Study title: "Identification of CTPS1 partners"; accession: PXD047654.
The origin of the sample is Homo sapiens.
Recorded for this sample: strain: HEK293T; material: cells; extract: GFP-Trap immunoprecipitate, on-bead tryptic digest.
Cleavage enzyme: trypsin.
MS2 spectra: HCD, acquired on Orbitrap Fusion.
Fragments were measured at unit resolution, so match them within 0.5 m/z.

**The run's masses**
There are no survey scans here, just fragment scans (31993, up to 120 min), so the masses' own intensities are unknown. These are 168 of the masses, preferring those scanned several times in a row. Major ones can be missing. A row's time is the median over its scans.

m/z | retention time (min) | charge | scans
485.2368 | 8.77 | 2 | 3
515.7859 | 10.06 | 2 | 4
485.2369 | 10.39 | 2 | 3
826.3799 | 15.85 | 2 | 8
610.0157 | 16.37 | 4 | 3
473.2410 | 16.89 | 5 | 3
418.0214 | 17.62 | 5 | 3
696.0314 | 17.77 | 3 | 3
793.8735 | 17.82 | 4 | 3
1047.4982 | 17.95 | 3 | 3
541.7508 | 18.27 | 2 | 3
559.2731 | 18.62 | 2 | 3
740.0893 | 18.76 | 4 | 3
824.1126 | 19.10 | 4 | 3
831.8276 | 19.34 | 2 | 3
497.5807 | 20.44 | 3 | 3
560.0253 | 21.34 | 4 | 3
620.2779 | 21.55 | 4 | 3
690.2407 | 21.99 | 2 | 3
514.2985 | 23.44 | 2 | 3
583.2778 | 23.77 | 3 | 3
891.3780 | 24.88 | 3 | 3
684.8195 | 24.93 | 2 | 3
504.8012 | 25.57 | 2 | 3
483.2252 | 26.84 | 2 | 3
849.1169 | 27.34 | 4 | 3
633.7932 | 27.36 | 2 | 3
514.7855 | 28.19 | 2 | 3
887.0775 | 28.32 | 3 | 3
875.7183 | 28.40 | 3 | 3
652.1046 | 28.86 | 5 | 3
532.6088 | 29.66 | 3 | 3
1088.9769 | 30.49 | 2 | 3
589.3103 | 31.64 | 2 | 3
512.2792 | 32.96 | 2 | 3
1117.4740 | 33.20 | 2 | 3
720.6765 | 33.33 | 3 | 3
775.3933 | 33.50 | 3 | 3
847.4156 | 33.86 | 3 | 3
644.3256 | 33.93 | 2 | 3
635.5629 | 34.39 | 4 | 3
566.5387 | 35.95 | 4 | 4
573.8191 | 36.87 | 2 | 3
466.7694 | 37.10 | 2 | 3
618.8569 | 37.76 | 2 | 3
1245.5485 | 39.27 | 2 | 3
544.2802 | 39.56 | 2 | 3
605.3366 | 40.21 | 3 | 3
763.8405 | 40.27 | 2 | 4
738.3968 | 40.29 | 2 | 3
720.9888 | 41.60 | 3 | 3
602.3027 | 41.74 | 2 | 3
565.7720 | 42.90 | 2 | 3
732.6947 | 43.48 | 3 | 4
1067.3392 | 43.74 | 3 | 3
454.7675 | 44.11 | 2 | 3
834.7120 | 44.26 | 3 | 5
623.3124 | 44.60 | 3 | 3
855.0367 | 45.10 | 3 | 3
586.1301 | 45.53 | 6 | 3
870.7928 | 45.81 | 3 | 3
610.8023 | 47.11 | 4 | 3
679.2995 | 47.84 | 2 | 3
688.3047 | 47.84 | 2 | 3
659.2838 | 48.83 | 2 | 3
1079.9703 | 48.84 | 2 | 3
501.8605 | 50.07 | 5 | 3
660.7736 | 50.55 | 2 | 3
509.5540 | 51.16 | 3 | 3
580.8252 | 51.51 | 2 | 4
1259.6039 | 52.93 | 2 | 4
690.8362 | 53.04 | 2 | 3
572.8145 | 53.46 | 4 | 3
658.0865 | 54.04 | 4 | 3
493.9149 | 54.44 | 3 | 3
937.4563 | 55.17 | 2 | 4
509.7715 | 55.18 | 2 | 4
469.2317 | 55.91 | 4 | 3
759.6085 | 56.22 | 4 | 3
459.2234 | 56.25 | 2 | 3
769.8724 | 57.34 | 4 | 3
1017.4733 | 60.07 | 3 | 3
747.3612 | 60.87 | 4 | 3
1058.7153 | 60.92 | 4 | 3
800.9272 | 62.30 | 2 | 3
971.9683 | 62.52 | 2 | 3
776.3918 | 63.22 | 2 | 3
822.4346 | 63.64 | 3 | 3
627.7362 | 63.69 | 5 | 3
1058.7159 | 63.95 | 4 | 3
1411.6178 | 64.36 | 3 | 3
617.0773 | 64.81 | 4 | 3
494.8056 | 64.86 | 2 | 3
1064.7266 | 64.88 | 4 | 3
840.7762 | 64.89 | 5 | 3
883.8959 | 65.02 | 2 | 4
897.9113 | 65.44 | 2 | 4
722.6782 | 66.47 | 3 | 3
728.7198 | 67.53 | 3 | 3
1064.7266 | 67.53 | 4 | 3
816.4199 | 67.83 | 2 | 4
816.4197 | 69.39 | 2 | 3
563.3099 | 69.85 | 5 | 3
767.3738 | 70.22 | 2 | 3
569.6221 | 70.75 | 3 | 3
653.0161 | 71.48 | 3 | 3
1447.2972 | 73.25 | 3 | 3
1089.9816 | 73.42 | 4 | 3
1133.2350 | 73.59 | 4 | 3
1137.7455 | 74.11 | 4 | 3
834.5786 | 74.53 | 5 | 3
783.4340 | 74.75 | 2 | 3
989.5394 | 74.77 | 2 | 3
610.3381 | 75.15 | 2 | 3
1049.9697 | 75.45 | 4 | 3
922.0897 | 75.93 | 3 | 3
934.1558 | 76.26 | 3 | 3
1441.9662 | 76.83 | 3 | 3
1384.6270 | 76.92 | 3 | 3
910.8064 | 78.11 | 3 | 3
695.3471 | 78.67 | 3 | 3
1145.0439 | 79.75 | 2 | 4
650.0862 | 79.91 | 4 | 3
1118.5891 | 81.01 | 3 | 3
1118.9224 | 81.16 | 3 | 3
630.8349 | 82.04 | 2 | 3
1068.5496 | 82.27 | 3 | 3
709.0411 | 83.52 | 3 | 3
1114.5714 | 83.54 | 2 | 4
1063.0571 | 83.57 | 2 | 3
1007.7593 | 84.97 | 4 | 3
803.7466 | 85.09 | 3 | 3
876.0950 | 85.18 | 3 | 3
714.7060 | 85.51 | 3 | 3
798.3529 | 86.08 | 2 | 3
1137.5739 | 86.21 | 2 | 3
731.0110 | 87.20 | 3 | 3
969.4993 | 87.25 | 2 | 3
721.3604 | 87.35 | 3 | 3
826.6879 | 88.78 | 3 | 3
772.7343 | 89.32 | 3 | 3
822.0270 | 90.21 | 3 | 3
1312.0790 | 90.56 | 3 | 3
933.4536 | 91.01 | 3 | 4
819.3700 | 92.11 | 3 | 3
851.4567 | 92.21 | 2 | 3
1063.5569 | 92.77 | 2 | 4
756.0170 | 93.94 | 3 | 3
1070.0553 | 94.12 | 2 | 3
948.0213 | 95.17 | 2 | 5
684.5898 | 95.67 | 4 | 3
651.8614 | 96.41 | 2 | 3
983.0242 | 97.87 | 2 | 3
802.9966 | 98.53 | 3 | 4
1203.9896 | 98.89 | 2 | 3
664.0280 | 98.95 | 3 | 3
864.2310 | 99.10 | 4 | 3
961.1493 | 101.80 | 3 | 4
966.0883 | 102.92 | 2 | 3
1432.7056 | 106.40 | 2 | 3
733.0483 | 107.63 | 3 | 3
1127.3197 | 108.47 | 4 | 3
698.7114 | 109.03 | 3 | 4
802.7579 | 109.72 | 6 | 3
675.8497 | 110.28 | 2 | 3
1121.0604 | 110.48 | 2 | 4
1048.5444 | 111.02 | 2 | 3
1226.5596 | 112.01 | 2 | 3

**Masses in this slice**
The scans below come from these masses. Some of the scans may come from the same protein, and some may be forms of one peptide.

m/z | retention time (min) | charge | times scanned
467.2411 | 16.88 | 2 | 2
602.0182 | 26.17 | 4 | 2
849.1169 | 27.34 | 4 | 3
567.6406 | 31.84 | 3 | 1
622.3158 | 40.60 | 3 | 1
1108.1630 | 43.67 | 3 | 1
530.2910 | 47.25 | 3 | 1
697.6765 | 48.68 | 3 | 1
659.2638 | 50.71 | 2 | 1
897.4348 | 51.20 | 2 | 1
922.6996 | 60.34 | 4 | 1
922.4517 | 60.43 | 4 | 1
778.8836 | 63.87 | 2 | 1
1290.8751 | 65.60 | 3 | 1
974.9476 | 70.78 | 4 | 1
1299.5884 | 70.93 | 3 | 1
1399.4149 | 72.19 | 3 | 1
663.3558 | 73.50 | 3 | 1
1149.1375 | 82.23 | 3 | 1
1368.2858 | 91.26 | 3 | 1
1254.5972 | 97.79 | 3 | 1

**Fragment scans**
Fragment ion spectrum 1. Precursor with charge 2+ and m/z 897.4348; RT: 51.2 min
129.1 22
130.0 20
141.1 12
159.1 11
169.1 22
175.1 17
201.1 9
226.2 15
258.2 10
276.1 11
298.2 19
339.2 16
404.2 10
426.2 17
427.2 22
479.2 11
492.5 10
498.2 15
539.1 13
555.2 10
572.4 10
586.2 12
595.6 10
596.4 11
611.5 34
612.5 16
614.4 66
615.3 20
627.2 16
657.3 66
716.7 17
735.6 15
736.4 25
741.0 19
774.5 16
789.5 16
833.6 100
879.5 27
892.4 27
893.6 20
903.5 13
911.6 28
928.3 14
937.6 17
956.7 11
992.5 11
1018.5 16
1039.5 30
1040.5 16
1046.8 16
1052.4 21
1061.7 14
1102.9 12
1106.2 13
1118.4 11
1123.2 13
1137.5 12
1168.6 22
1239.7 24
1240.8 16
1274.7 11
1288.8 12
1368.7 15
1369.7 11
ID: GAPAEEAEFYDPLKEK 0.99
Source protein: Kelch-like protein 23 (KLHL23, Q8NBE8)
Annotation:
  276.1 y2 +EK
  404.2 y3 +K
  614.4 y5 +PL
  892.4 y7 +YD
  1039.5 y8 +F
  1168.6 y9 +E
  1239.7 y10 +A
  1368.7 y11 +E
  833.6 y14²⁺ +PAE
  129.1 b2 +GA
  226.2 b3 +P
  426.2 b5 +AE
  555.2 b6 +E
  258.2 y2-H2O
  596.4 y5-H2O
  611.5 y10-H2O²⁺
  615.3 y5 isotope
  893.6 y7 isotope
  1040.5 y8 isotope
  1240.8 y10 isotope
  1369.7 y11 isotope

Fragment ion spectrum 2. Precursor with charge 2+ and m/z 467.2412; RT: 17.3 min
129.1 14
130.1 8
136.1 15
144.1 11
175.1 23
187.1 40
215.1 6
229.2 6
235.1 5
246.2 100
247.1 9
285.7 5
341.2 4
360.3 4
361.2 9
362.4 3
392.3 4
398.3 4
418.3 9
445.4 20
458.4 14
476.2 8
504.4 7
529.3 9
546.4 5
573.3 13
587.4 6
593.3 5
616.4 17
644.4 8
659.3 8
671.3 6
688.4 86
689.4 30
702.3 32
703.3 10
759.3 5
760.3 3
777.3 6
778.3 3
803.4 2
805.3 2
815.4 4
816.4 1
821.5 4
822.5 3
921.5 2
ID: [Acetyl]-MGRAMVAR 0.80 / LTRSDEGR 0.10 / none of these 0.10
Source protein: Signal transducer CD24 (CD24, P25063), if the peptide is right
Annotation under the best match:
  175.1 y1 +R
  246.2 y2 +A
  476.2 y4 +MV
  688.4 b6
  759.3 b7 +A
  229.2 y2-NH3
  529.3 y5-H2O
  671.3 b6-NH3
  689.4 b6 isotope
  760.3 b7 isotope

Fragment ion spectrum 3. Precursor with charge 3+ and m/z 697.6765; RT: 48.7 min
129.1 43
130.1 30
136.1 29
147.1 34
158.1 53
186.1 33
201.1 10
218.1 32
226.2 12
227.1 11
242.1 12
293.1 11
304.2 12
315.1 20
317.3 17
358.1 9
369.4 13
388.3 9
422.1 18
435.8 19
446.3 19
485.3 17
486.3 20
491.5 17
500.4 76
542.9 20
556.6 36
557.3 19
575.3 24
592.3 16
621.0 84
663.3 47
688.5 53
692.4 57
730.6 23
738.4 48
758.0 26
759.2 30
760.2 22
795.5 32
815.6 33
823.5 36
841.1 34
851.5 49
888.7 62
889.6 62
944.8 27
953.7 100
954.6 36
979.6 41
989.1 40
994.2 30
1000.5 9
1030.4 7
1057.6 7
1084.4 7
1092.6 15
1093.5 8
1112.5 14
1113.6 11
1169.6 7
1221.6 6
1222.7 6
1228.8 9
ID: NAEFDRHEIQIYEEVAK 0.99
Source protein: Protein PALS2 (PALS2, Q9NZW5)
Annotation:
  147.1 y1 +K
  218.1 y2 +A
  317.3 y3 +V
  446.3 y4 +E
  575.3 y5 +E
  738.4 y6 +Y
  851.5 y7 +I
  979.6 y8 +Q
  1092.6 y9 +I
  1221.6 y10 +E
  758.0 y12²⁺ +RH
  815.6 y13²⁺ +D
  953.7 y15²⁺ +EF
  989.1 y16²⁺ +A
  186.1 b2 +NA
  315.1 b3 +E
  435.8 b7²⁺
  500.4 b8²⁺ +E
  1112.5 b9 +I
  556.6 b9²⁺
  621.0 b10²⁺ +Q
  759.2 b12²⁺ +IY
  823.5 b13²⁺ +E
  129.1 y1-H2O
  201.1 y2-NH3
  158.1 a2
  136.1 Y immonium
  1093.5 y9 isotope
  1113.6 b9 isotope

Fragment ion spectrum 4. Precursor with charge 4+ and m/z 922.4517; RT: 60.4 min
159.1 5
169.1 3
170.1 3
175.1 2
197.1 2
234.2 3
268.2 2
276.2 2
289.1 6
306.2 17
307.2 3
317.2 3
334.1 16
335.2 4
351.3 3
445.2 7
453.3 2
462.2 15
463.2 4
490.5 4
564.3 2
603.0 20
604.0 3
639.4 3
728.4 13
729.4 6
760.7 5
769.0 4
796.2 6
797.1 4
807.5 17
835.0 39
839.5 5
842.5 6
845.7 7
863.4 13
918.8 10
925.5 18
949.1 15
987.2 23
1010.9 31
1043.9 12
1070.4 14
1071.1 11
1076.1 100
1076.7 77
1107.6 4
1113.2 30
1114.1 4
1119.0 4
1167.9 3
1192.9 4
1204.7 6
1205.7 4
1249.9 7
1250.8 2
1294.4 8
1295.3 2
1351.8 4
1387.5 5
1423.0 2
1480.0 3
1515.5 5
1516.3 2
ID: WFQPVANAADAEAVRGAQDVAGGSNPGAHNPSANLAR 0.99
Source protein: Insulin receptor substrate 4 (IRS4, O14654)
Annotation:
  175.1 y1 +R
  728.4 y7
  842.5 y8 +N
  490.5 y9²⁺ +H
  1107.6 y11 +GA
  1204.7 y12 +P
  603.0 y12²⁺
  845.7 y18²⁺
  1294.4 y27²⁺
  863.4 y27³⁺
  1351.8 y28²⁺ +D
  925.5 y29³⁺ +A
  1515.5 y32²⁺ +ANA
  1010.9 y32³⁺
  1043.9 y33³⁺ +V
  1076.1 y34³⁺ +P
  334.1 b2 +WF
  462.2 b3 +Q
  1113.2 b22²⁺
  445.2 b3-NH3
  306.2 a2
  949.1 y30³⁺ or b29³⁺
  987.2 b30³⁺ or y31³⁺
  463.2 b3 isotope
  1205.7 y12 isotope

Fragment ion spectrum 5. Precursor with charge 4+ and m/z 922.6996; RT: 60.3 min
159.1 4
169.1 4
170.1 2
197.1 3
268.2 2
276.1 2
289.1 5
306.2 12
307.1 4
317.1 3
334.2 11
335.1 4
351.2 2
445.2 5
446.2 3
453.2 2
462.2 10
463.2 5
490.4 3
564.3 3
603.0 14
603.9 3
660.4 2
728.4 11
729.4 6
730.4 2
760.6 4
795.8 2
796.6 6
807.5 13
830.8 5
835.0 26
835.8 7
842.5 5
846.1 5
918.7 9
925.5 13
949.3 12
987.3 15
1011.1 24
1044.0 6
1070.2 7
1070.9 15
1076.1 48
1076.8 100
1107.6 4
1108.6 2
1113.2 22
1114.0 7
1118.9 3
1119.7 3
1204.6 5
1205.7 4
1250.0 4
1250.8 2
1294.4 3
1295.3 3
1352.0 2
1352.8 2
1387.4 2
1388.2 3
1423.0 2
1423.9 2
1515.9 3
Compared with scan 4, the neutral mass is about 0.99 Da heavier. The peaks in common include scan 4's y8, y9²⁺, y11, y12, y18²⁺, y29³⁺, y32²⁺ and y32³⁺.
ID: WFQPVANAADAEAVRGAQDVAGGSN[Deamidated]PGAHNPSANLAR 0.55 / WFQPVANAADAEAVRGAQDVAGGSNPGAHNPSANLAR via the M+1 peak 0.10 / WFQPVANAADAEAVRGAQ[Deamidated]DVAGGSNPGAHNPSANLAR 0.10 / WFQ[Deamidated]PVANAADAEAVRGAQDVAGGSNPGAHNPSANLAR 0.10 / none of these 0.15
Source protein: Insulin receptor substrate 4 (IRS4, O14654)
Annotation under the best match:
  728.4 y7
  842.5 y8 +N
  490.4 y9²⁺ +H
  1107.6 y11 +GA
  1204.6 y12 +P
  846.1 y18²⁺
  925.5 y29³⁺
  949.3 y30³⁺ +A
  987.3 y31³⁺ +N
  1515.9 y32²⁺ +A
  1011.1 y32³⁺
  334.2 b2 +WF
  462.2 b3 +Q
  729.4 b6 +PVA
  1113.2 b22²⁺
  445.2 b3-NH3
  306.2 a2
  603.0 y12²⁺ or y19³⁺
  730.4 b6 isotope
  1108.6 y11 isotope
  1205.7 y12 isotope

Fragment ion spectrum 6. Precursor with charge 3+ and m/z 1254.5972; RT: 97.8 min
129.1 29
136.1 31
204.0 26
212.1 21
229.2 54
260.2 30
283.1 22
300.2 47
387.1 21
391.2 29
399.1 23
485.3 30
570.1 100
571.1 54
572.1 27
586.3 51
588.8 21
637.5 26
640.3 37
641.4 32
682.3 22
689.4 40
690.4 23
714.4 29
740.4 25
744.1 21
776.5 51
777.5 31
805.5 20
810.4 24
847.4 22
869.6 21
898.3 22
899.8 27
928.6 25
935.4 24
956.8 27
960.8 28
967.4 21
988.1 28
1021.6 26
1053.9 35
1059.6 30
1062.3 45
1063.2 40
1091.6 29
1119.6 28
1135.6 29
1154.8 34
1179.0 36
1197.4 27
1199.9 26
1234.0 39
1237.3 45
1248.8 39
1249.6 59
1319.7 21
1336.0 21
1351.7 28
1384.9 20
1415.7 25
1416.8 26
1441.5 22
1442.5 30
ID: NNASTDYDLSDKSIN[Deamidated]PLGGFVHYGEVTNDFVMLK 0.50 / NNASTDYDLSDKSINPLGGFVHYGEVTNDFVMLK via the M+1 peak 0.30 / none of these 0.20
Source protein: Large ribosomal subunit protein uL3 (RPL3, P39023), if the peptide is right
Annotation under the best match:
  260.2 y2 +LK
  391.2 y3 +M
  637.5 y5 +FV
  967.4 y8 +TND
  1415.7 y12
  928.6 y16²⁺
  956.8 y17²⁺ +G
  1062.3 y19²⁺ +PL
  1119.6 y20²⁺ +N[Deamidated]
  1384.9 y25²⁺
  1441.5 y26²⁺ +L
  1053.9 y28³⁺ +YD
  1179.0 y32³⁺
  229.2 b2 +NN
  300.2 b3 +A
  387.1 b4 +S
  1091.6 b30³⁺
  129.1 y1-H2O
  212.1 b2-NH3
  283.1 b3-NH3
  899.8 b25³⁺ or y15²⁺
  1248.8 parent-H2O³⁺
  136.1 Y immonium
  1416.8 y12 isotope

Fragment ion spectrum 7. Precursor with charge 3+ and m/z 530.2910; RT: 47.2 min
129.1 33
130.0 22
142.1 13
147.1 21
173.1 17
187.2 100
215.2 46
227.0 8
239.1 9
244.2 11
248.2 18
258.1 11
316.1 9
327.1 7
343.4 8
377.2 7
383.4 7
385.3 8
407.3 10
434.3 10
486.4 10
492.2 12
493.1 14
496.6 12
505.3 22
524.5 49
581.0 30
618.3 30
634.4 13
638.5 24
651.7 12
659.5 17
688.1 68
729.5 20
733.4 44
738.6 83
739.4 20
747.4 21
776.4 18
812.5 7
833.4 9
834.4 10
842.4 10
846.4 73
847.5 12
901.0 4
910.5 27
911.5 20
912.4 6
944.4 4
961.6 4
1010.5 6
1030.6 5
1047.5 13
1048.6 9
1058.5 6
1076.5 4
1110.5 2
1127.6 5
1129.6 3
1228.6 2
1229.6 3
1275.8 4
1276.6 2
ID: LTVDLHYLEKETK 0.99
Source protein: HAUS augmin-like complex subunit 6 (HAUS6, Q7Z4H7)
Annotation:
  147.1 y1 +K
  248.2 y2 +T
  377.2 y3 +E
  505.3 y4 +K
  634.4 y5 +E
  747.4 y6 +L
  910.5 y7 +Y
  1047.5 y8 +H
  581.0 y9²⁺ +L
  1275.8 y10 +D
  638.5 y10²⁺
  688.1 y11²⁺ +V
  738.6 y12²⁺ +T
  215.2 b2 +LT
  842.4 b7
  129.1 y1-H2O
  1030.6 y8-NH3
  729.5 y12-H2O²⁺
  187.2 a2
  1048.6 y8 isotope

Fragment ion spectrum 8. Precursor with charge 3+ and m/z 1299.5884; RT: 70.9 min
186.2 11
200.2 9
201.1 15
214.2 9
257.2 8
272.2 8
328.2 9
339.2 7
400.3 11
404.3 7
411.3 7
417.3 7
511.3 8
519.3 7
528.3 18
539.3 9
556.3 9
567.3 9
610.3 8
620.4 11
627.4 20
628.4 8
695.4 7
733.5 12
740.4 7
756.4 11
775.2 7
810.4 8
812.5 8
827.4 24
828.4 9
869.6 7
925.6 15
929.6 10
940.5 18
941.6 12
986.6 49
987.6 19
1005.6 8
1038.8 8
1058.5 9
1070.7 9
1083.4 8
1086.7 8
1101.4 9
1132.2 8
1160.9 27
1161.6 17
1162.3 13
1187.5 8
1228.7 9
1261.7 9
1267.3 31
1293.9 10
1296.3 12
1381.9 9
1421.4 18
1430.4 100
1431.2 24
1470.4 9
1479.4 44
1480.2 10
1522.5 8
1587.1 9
ID: AEAQQVEALPGPSLDQWHRS[Phospho]AGEEEDGPVLTDEQK 0.75 / AEAQQVEALPGPS[Phospho]LDQWHRSAGEEEDGPVLTDEQK 0.10 / none of these 0.15
Source protein: ADP-ribosylation factor-like protein 6-interacting protein 4 (ARL6IP4, Q66PJ3)
Annotation under the best match:
  404.3 y3 +EQK
  519.3 y4 +D
  620.4 y5 +T
  733.5 y6 +L
  929.6 y8 +PV
  986.6 y9 +G
  1479.4 y26²⁺
  201.1 b2 +AE
  272.2 b3 +A
  400.3 b4 +Q
  528.3 b5 +Q
  627.4 b6 +V
  756.4 b7 +E
  827.4 b8 +A
  940.5 b9 +L
  257.2 y2-H2O
  1083.4 y19-H3PO4²⁺
  1381.9 y25-H3PO4²⁺
  1470.4 y26-H2O²⁺
  1522.5 y28-H3PO4²⁺
  1587.1 y29-H3PO4²⁺
  511.3 b5-NH3
  610.3 b6-NH3
  810.4 b8-NH3
  1261.7 b13-NH3
  1430.4 y26-H3PO4²⁺ or y25²⁺
  1267.3 parent-H3PO4³⁺
  1293.9 parent-H2O³⁺
  628.4 b6 isotope
  828.4 b8 isotope
  941.6 b9 isotope
  987.6 y9 isotope

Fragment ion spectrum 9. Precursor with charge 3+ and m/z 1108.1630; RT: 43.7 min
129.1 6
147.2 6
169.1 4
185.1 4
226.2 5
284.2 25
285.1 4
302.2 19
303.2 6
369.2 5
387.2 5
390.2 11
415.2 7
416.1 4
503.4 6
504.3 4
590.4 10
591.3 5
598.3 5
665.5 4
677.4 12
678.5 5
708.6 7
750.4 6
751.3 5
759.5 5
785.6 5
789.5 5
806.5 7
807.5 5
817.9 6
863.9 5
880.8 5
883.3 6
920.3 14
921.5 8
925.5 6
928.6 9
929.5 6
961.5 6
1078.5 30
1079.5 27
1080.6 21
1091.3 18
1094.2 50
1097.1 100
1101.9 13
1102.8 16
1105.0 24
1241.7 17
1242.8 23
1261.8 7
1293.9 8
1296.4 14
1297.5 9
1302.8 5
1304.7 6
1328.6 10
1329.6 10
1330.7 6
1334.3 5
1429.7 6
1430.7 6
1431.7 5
ID: TSLLPKDQECVNSCASSETSYGTNESSLNEK via the M+1 peak 0.85 / TSLLPKDQECVN[Deamidated]SCASSETSYGTNESSLNEK 0.10
Source protein: Zinc finger FYVE domain-containing protein 16 (ZFYVE16, Q7Z3T8)
Annotation under the best match:
  147.2 y1 +K
  390.2 y3 +NE
  503.4 y4 +L
  590.4 y5 +S
  677.4 y6 +S
  806.5 y7 +E
  920.3 y8 +N
  1078.5 y10 +GT
  1241.7 y11 +Y
  1429.7 y13 +TS
  302.2 b3 +TSL
  415.2 b4 +L
  883.3 b8
  708.6 b13²⁺
  129.1 y1-H2O
  284.2 b3-H2O
  387.2 a4
  1328.6 y12 or b12
  1101.9 parent-H2O³⁺
  591.3 y5 isotope
  678.5 y6 isotope
  921.5 y8 isotope
  1430.7 y13 isotope

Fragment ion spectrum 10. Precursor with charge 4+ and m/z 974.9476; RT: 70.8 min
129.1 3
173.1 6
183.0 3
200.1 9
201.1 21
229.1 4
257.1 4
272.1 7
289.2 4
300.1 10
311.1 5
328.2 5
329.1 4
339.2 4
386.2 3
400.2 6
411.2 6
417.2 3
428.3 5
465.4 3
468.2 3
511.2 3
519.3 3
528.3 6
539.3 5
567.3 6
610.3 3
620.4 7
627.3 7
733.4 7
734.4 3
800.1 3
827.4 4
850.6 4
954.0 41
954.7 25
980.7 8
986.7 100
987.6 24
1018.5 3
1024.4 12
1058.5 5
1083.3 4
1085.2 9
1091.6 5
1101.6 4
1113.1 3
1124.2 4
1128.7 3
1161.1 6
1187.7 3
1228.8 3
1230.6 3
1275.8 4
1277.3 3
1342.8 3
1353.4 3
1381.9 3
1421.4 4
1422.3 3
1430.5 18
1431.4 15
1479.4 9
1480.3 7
ID: AEAQQVEALPGPS[Phospho]LDQWHRSAGEEEDGPVLTDEQK 0.50 / AEAQQVEALPGPSLDQWHRS[Phospho]AGEEEDGPVLTDEQK 0.40
Source protein: ADP-ribosylation factor-like protein 6-interacting protein 4 (ARL6IP4, Q66PJ3)
Annotation under the best match:
  519.3 y4
  620.4 y5 +T
  733.4 y6 +L
  465.4 y8²⁺ +PV
  1101.6 y10 +DG
  1230.6 y11 +E
  1479.4 y26²⁺
  986.7 y26³⁺
  1024.4 y27³⁺ +L
  201.1 b2 +AE
  272.1 b3 +A
  400.2 b4 +Q
  528.3 b5 +Q
  627.3 b6 +V
  827.4 b8 +EA
  129.1 y1-H2O
  386.2 y3-H2O
  1381.9 y25-H3PO4²⁺
  980.7 y26-H2O³⁺
  183.0 b2-H2O
  511.2 b5-NH3
  610.3 b6-NH3
  173.1 a2
  954.0 y25³⁺ or y26-H3PO4³⁺
  1085.2 y29-H2O³⁺ or y29-NH3³⁺
  1430.5 y25²⁺ or y26-H3PO4²⁺
  734.4 y6 isotope

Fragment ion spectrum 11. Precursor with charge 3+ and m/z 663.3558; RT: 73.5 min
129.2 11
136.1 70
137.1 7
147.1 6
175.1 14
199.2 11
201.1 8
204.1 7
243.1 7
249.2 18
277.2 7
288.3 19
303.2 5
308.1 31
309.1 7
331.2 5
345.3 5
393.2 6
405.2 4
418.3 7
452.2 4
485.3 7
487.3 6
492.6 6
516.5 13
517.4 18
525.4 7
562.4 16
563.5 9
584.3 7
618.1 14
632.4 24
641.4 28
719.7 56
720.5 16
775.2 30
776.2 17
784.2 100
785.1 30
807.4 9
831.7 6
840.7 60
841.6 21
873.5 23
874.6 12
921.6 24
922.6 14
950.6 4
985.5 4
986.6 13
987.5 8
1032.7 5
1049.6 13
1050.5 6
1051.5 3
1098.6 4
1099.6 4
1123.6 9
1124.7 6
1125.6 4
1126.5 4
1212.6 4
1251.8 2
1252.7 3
ID: SGYIESVQ[Deamidated]HILKDVSGVR 0.50 / SGYIESVQHILKDVSGVR via the M+1 peak 0.35 / none of these 0.15
Source protein: Mitochondrial genome maintenance exonuclease 1 (MGME1, Q9BQP7)
Annotation under the best match:
  175.1 y1 +R
  331.2 y3 +GV
  418.3 y4 +S
  517.4 y5 +V
  632.4 y6 +D
  873.5 y8 +LK
  986.6 y9 +I
  1123.6 y10 +H
  562.4 y10²⁺
  1252.7 y11 +Q[Deamidated]
  719.7 y13²⁺ +SV
  784.2 y14²⁺ +E
  840.7 y15²⁺ +I
  308.1 b3 +SGY
  618.1 y11-H2O²⁺
  985.5 b9-NH3
  1098.6 b10-NH3
  393.2 a4
  136.1 Y immonium
  874.6 y8 isotope
  987.5 y9 isotope
  1124.7 y10 isotope

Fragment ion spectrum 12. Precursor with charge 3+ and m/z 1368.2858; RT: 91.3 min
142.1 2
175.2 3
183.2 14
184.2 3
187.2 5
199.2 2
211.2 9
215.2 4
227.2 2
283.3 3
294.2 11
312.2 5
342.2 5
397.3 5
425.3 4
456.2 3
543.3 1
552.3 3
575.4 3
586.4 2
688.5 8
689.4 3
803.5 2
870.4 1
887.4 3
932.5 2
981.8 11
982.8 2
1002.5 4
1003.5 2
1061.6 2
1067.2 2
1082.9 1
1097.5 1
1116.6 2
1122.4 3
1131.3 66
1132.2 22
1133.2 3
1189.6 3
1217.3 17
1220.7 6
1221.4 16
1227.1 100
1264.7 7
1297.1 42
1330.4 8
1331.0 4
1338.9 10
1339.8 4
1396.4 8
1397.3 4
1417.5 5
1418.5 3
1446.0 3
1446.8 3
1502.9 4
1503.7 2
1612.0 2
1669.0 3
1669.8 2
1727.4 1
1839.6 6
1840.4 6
ID: LTPLPEDNSMNVDQDGDPSDRMEVQ[Deamidated]EQEEDISSLIR 0.25 / LTPLPEDNSMNVDQ[Deamidated]DGDPSDRMEVQEQEEDISSLIR 0.20 / LTPLPEDNSMN[Deamidated]VDQDGDPSDRMEVQEQEEDISSLIR 0.10 / LTPLPEDN[Deamidated]SMNVDQDGDPSDRMEVQEQEEDISSLIR 0.10 / none of these 0.35
Source protein: DNA-dependent protein kinase catalytic subunit (PRKDC, P78527), if the peptide is right
Annotation under the best match:
  175.2 y1 +R
  575.4 y5
  688.5 y6 +I
  803.5 y7 +D
  932.5 y8 +E
  1061.6 y9 +E
  1189.6 y10 +Q
  981.8 y16²⁺
  1131.3 y19²⁺ +PSD
  1217.3 y21²⁺ +GD
  1338.9 y23²⁺ +QD
  1396.4 y24²⁺ +D
  1002.5 y26³⁺ +NV
  1227.1 y32³⁺
  1264.7 y33³⁺ +L
  1297.1 y34³⁺ +P
  215.2 b2 +LT
  312.2 b3 +P
  425.3 b4 +L
  294.2 b3-H2O
  187.2 a2
  397.3 a4
  1330.4 y23-H2O²⁺ or y23-NH3²⁺
  689.4 y6 isotope

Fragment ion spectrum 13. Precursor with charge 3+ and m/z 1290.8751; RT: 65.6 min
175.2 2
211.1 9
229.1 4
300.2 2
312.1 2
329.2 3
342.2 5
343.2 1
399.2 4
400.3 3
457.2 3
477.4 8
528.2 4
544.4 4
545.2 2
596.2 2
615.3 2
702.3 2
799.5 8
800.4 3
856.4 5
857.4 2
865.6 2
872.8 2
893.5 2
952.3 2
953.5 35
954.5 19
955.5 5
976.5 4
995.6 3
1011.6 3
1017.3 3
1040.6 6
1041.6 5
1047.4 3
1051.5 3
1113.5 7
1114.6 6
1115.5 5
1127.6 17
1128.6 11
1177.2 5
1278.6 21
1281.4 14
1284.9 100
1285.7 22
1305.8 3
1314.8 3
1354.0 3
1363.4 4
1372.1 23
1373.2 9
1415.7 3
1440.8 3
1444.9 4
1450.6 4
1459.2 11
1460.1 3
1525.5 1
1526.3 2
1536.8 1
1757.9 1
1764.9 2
ID: [Acetyl]-SVLGEYERHCDSINSDFGSESGGCGDSSPGPSASQGPR 0.99
Source protein: Serine/threonine-protein kinase Nek9 (NEK9, Q8TD19)
Annotation:
  175.2 y1 +R
  329.2 y3 +GP
  457.2 y4 +Q
  544.4 y5 +S
  615.3 y6 +A
  702.3 y7 +S
  799.5 y8 +P
  856.4 y9 +G
  953.5 y10 +P
  477.4 y10²⁺
  1040.6 y11 +S
  1127.6 y12 +S
  229.1 b2 +[Acetyl]-SV
  342.2 b3 +L
  399.2 b4 +G
  528.2 b5 +E
  976.5 b8 +YER
  312.1 y3-NH3
  211.1 b2-H2O
  1450.6 b28-H2O²⁺
  1284.9 parent-H2O³⁺
  800.4 y8 isotope
  857.4 y9 isotope
  954.5 y10 isotope
  1041.6 y11 isotope
  1128.6 y12 isotope

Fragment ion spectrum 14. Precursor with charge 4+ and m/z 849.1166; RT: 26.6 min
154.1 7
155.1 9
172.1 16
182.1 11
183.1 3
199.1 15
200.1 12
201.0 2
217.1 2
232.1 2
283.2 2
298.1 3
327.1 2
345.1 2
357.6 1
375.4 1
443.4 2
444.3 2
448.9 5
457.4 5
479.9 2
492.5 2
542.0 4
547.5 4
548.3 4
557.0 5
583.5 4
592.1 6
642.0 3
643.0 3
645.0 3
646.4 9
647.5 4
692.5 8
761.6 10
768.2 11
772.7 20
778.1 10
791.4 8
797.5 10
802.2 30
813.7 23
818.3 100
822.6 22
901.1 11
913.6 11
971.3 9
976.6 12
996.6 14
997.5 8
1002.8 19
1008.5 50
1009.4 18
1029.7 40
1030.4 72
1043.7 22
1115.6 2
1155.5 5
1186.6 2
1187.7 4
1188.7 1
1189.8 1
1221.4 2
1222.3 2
ID: not identified

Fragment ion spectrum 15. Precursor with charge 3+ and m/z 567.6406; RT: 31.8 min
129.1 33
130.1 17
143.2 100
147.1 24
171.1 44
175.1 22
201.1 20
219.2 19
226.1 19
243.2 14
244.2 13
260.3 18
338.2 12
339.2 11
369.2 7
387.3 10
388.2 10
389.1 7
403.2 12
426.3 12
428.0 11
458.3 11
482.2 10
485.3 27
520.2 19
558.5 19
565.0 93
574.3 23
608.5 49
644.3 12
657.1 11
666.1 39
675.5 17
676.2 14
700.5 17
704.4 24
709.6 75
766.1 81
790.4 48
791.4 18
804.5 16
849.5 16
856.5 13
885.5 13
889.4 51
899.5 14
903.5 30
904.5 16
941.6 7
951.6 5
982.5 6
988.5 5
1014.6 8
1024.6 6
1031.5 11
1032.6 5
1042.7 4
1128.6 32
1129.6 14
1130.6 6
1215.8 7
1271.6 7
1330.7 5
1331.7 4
ID: AVLSDSPQLSEGKEIK 0.99
Source protein: HAUS augmin-like complex subunit 6 (HAUS6, Q7Z4H7)
Annotation:
  147.1 y1 +K
  260.3 y2 +I
  574.3 y5 +GKE
  790.4 y7 +SE
  903.5 y8 +L
  1031.5 y9 +Q
  1128.6 y10 +P
  565.0 y10²⁺
  1215.8 y11 +S
  608.5 y11²⁺
  1330.7 y12 +D
  666.1 y12²⁺
  709.6 y13²⁺ +S
  766.1 y14²⁺ +L
  171.1 b2 +AV
  129.1 y1-H2O
  243.2 y2-NH3
  885.5 y8-H2O
  1014.6 y9-NH3
  700.5 y13-H2O²⁺
  143.2 a2
  657.1 b13²⁺ or y12-H2O²⁺
  791.4 y7 isotope
  904.5 y8 isotope
  1032.6 y9 isotope
  1129.6 y10 isotope
  1331.7 y12 isotope

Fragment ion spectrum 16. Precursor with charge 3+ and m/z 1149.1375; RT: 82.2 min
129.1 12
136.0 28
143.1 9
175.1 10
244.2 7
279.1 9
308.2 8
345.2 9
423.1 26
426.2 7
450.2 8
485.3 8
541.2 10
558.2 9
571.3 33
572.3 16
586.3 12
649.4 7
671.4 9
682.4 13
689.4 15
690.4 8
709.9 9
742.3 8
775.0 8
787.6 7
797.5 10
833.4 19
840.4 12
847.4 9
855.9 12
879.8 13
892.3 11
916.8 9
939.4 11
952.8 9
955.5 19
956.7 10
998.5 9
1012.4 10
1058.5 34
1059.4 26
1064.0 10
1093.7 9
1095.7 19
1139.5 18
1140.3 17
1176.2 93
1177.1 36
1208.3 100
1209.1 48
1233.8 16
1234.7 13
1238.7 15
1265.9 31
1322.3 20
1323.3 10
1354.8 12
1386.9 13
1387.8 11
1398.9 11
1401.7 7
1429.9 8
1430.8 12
ID: SGYDYSELDPEM[Oxidation]EMAYEGQYDAYRDQFR via the M+1 peak 0.75 / SGYDYSELDPEMEM[Oxidation]AYEGQYDAYRDQFR via the M+1 peak 0.20
Source protein: A-kinase anchor protein 8-like (AKAP8L, Q9ULX6)
Annotation under the best match:
  175.1 y1 +R
  450.2 y3 +QF
  955.5 y7
  709.9 y11²⁺
  855.9 y13²⁺ +YE
  1208.3 y19²⁺
  1265.9 y20²⁺ +D
  1322.3 y21²⁺ +L
  1386.9 y22²⁺ +E
  1429.9 y23²⁺ +S
  308.2 b3 +SGY
  423.1 b4 +D
  586.3 b5 +Y
  1401.7 y11-NH3
  558.2 a5
  1012.4 b9-H2O or y16-H2O²⁺
  136.0 Y immonium

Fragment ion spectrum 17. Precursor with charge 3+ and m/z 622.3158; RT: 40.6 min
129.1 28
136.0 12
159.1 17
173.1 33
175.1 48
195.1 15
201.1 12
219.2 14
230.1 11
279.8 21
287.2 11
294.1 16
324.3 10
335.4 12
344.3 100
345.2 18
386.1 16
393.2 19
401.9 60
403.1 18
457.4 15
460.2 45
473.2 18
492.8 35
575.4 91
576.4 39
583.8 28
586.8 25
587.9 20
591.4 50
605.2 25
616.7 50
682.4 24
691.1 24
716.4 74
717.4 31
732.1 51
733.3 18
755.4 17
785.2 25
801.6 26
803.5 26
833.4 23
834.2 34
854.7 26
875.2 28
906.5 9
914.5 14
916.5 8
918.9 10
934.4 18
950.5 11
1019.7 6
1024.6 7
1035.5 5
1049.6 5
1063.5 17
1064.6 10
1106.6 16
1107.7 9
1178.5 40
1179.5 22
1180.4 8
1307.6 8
ID: VFRVVDSMEDEVQRR 0.99
Source protein: Phenylalanine--tRNA ligase alpha subunit (FARSA, Q9Y285)
Annotation:
  175.1 y1 +R
  279.8 y4²⁺ +VQR
  344.3 y5²⁺ +E
  575.4 y9²⁺
  682.4 y11²⁺ +VD
  732.1 y12²⁺ +V
  716.4 b6
  803.5 b7 +S
  934.4 b8 +M
  1063.5 b9 +E
  1178.5 b10 +D
  1307.6 b11 +E
  457.4 y7-H2O²⁺
  386.1 b3-NH3
  393.2 b7-H2O²⁺
  916.5 b8-H2O
  219.2 a2
  1035.5 a9
  230.1 y3²⁺ or b2-NH3
  401.9 y6²⁺ or b7²⁺
  616.7 parent-H2O³⁺
  717.4 b6 isotope
  1064.6 b9 isotope
  1179.5 b10 isotope

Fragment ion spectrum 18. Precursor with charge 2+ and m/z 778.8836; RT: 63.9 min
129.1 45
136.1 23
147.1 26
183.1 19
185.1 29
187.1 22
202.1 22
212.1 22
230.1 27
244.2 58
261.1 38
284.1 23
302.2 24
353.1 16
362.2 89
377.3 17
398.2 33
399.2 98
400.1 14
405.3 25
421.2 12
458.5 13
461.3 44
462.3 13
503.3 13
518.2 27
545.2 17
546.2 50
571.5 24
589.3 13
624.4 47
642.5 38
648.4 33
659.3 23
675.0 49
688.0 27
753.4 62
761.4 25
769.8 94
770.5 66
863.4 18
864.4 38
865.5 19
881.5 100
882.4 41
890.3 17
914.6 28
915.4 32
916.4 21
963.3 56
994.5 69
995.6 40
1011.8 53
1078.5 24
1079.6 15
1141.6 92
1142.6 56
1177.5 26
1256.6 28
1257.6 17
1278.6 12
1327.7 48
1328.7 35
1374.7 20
ID: QTADFLQEYVTNK 0.99
Source protein: A-kinase anchor protein 8-like (AKAP8L, Q9ULX6)
Annotation:
  147.1 y1 +K
  261.1 y2 +N
  362.2 y3 +T
  461.3 y4 +V
  624.4 y5 +Y
  753.4 y6 +E
  377.3 y6²⁺
  881.5 y7 +Q
  994.5 y8 +L
  1141.6 y9 +F
  571.5 y9²⁺
  1256.6 y10 +D
  1327.7 y11 +A
  230.1 b2 +QT
  129.1 y1-H2O
  244.2 y2-NH3
  863.4 y7-H2O
  212.1 b2-H2O
  284.1 b3-NH3
  398.2 b4-H2O
  399.2 b4-NH3
  545.2 b5-H2O
  546.2 b5-NH3
  659.3 b6-NH3
  915.4 b8-H2O
  1078.5 b9-H2O
  1177.5 b10-H2O
  1278.6 b11-H2O
  202.1 a2
  769.8 parent-H2O²⁺
  136.1 Y immonium
  400.1 b4-NH3 isotope
  462.3 y4 isotope
  882.4 y7 isotope
  995.6 y8 isotope
  1079.6 b9-H2O isotope
  1142.6 y9 isotope
  1257.6 y10 isotope
  1328.7 y11 isotope

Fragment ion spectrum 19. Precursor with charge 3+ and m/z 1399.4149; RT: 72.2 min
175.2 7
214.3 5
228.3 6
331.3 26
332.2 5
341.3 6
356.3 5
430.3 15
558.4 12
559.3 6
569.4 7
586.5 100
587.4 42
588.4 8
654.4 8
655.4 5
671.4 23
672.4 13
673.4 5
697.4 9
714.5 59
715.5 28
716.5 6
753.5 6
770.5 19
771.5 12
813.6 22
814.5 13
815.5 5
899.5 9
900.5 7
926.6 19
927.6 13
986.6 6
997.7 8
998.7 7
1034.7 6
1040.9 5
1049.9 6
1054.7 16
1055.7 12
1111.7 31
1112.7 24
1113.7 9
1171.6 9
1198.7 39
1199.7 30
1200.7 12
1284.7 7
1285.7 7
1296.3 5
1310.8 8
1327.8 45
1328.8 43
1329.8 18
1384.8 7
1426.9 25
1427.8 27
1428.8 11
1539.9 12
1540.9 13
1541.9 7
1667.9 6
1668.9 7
ID: not identified

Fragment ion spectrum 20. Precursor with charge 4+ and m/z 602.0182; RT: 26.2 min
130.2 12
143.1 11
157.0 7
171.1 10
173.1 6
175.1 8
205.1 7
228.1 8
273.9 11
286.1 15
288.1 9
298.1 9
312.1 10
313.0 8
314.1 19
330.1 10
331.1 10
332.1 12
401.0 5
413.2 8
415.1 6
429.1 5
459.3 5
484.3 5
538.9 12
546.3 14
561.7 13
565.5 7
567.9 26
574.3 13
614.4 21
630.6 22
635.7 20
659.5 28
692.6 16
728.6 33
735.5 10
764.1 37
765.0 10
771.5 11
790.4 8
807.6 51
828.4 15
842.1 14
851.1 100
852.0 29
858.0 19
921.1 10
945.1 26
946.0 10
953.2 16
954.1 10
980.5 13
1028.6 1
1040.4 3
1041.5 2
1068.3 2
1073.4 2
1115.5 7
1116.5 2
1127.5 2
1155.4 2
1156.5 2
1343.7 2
ID: GLDIFSAFSSMESTMVYSCSSR 0.90
Source protein: Myopalladin (MYPN, Q86TC9)
Annotation:
  538.9 y5
  401.0 y7²⁺ +VY
  171.1 b2 +GL
  286.1 b3 +D
  546.3 b5 +IF
  1156.5 b11
  157.0 y1-H2O
  332.1 y3-NH3
  728.6 b14-H2O²⁺
  143.1 a2
  175.1 y1 or y3²⁺
  851.1 y15²⁺ or b8

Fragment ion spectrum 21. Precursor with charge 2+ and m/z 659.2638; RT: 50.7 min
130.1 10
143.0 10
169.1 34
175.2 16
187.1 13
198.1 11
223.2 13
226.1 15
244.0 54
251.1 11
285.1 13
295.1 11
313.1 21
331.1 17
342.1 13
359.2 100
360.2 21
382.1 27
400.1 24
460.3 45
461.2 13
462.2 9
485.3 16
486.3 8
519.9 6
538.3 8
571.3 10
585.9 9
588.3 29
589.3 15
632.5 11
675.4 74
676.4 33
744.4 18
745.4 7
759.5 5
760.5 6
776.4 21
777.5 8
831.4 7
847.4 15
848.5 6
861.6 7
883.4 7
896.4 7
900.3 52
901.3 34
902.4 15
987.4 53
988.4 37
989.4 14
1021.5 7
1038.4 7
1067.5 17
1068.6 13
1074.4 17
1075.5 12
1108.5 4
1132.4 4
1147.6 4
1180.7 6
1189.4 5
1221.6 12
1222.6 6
ID: ENSYRCEECGK 0.85 / none of these 0.15
Source protein: Zinc finger protein 493 (ZNF493, Q6ZR52)
Annotation:
  987.4 y8
  1074.4 y9 +S
  244.0 b2 +EN
  331.1 b3 +S
  130.1 y1-NH3
  187.1 y2-NH3
  226.1 b2-H2O
  313.1 b3-H2O
  988.4 y8 isotope
  1075.5 y9 isotope

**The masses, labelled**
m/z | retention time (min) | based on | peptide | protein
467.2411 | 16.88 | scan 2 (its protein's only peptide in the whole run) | [Acetyl]-MGRAMVAR (uncertain) | CD24, if the peptide is right (rests on one peptide)
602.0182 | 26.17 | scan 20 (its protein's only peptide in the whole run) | GLDIFSAFSSMESTMVYSCSSR | MYPN (rests on one peptide)
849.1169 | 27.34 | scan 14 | unassigned | -
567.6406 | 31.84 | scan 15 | AVLSDSPQLSEGKEIK | HAUS6
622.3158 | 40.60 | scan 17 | VFRVVDSMEDEVQRR | FARSA
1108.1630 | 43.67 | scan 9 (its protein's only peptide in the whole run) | TSLLPKDQECVNSCASSETSYGTNESSLNEK via the M+1 peak | ZFYVE16 (rests on one peptide)
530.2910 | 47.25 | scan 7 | LTVDLHYLEKETK | HAUS6
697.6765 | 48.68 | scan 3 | NAEFDRHEIQIYEEVAK | PALS2
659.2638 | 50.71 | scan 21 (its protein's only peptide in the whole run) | ENSYRCEECGK | ZNF493 (rests on one peptide)
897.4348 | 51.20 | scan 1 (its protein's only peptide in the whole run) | GAPAEEAEFYDPLKEK | KLHL23 (rests on one peptide)
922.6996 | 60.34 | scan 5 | WFQPVANAADAEAVRGAQDVAGGSN[Deamidated]PGAHNPSANLAR (modification uncertain) | IRS4
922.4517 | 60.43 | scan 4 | WFQPVANAADAEAVRGAQDVAGGSNPGAHNPSANLAR | IRS4
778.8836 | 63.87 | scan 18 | QTADFLQEYVTNK | AKAP8L
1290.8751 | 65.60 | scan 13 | [Acetyl]-SVLGEYERHCDSINSDFGSESGGCGDSSPGPSASQGPR | NEK9
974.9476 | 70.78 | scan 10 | AEAQQVEALPGPS[Phospho]LDQWHRSAGEEEDGPVLTDEQK (site uncertain) | ARL6IP4
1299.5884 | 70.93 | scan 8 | AEAQQVEALPGPSLDQWHRS[Phospho]AGEEEDGPVLTDEQK (site uncertain) | ARL6IP4
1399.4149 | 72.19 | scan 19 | unassigned | -
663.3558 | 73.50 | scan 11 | SGYIESVQ[Deamidated]HILKDVSGVR (uncertain) | MGME1
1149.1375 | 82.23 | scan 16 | SGYDYSELDPEM[Oxidation]EMAYEGQYDAYRDQFR via the M+1 peak (site uncertain) | AKAP8L
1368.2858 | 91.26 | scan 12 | LTPLPEDNSMNVDQDGDPSDRMEVQ[Deamidated]EQEEDISSLIR (only a guess) | PRKDC, if the peptide is right
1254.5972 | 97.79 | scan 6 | NNASTDYDLSDKSIN[Deamidated]PLGGFVHYGEVTNDFVMLK (uncertain) | RPL3, if the peptide is right

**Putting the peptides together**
- Scans 7 and 15: 2 peptides of HAUS augmin-like complex subunit 6 (HAUS6, Q7Z4H7). These scans cover residues 330-342 and 547-562 of its 955 residues.
- Scans 16 and 18: 2 peptides of A-kinase anchor protein 8-like (AKAP8L, Q9ULX6). These scans cover residues 142-169 and 427-439 of its 646 residues.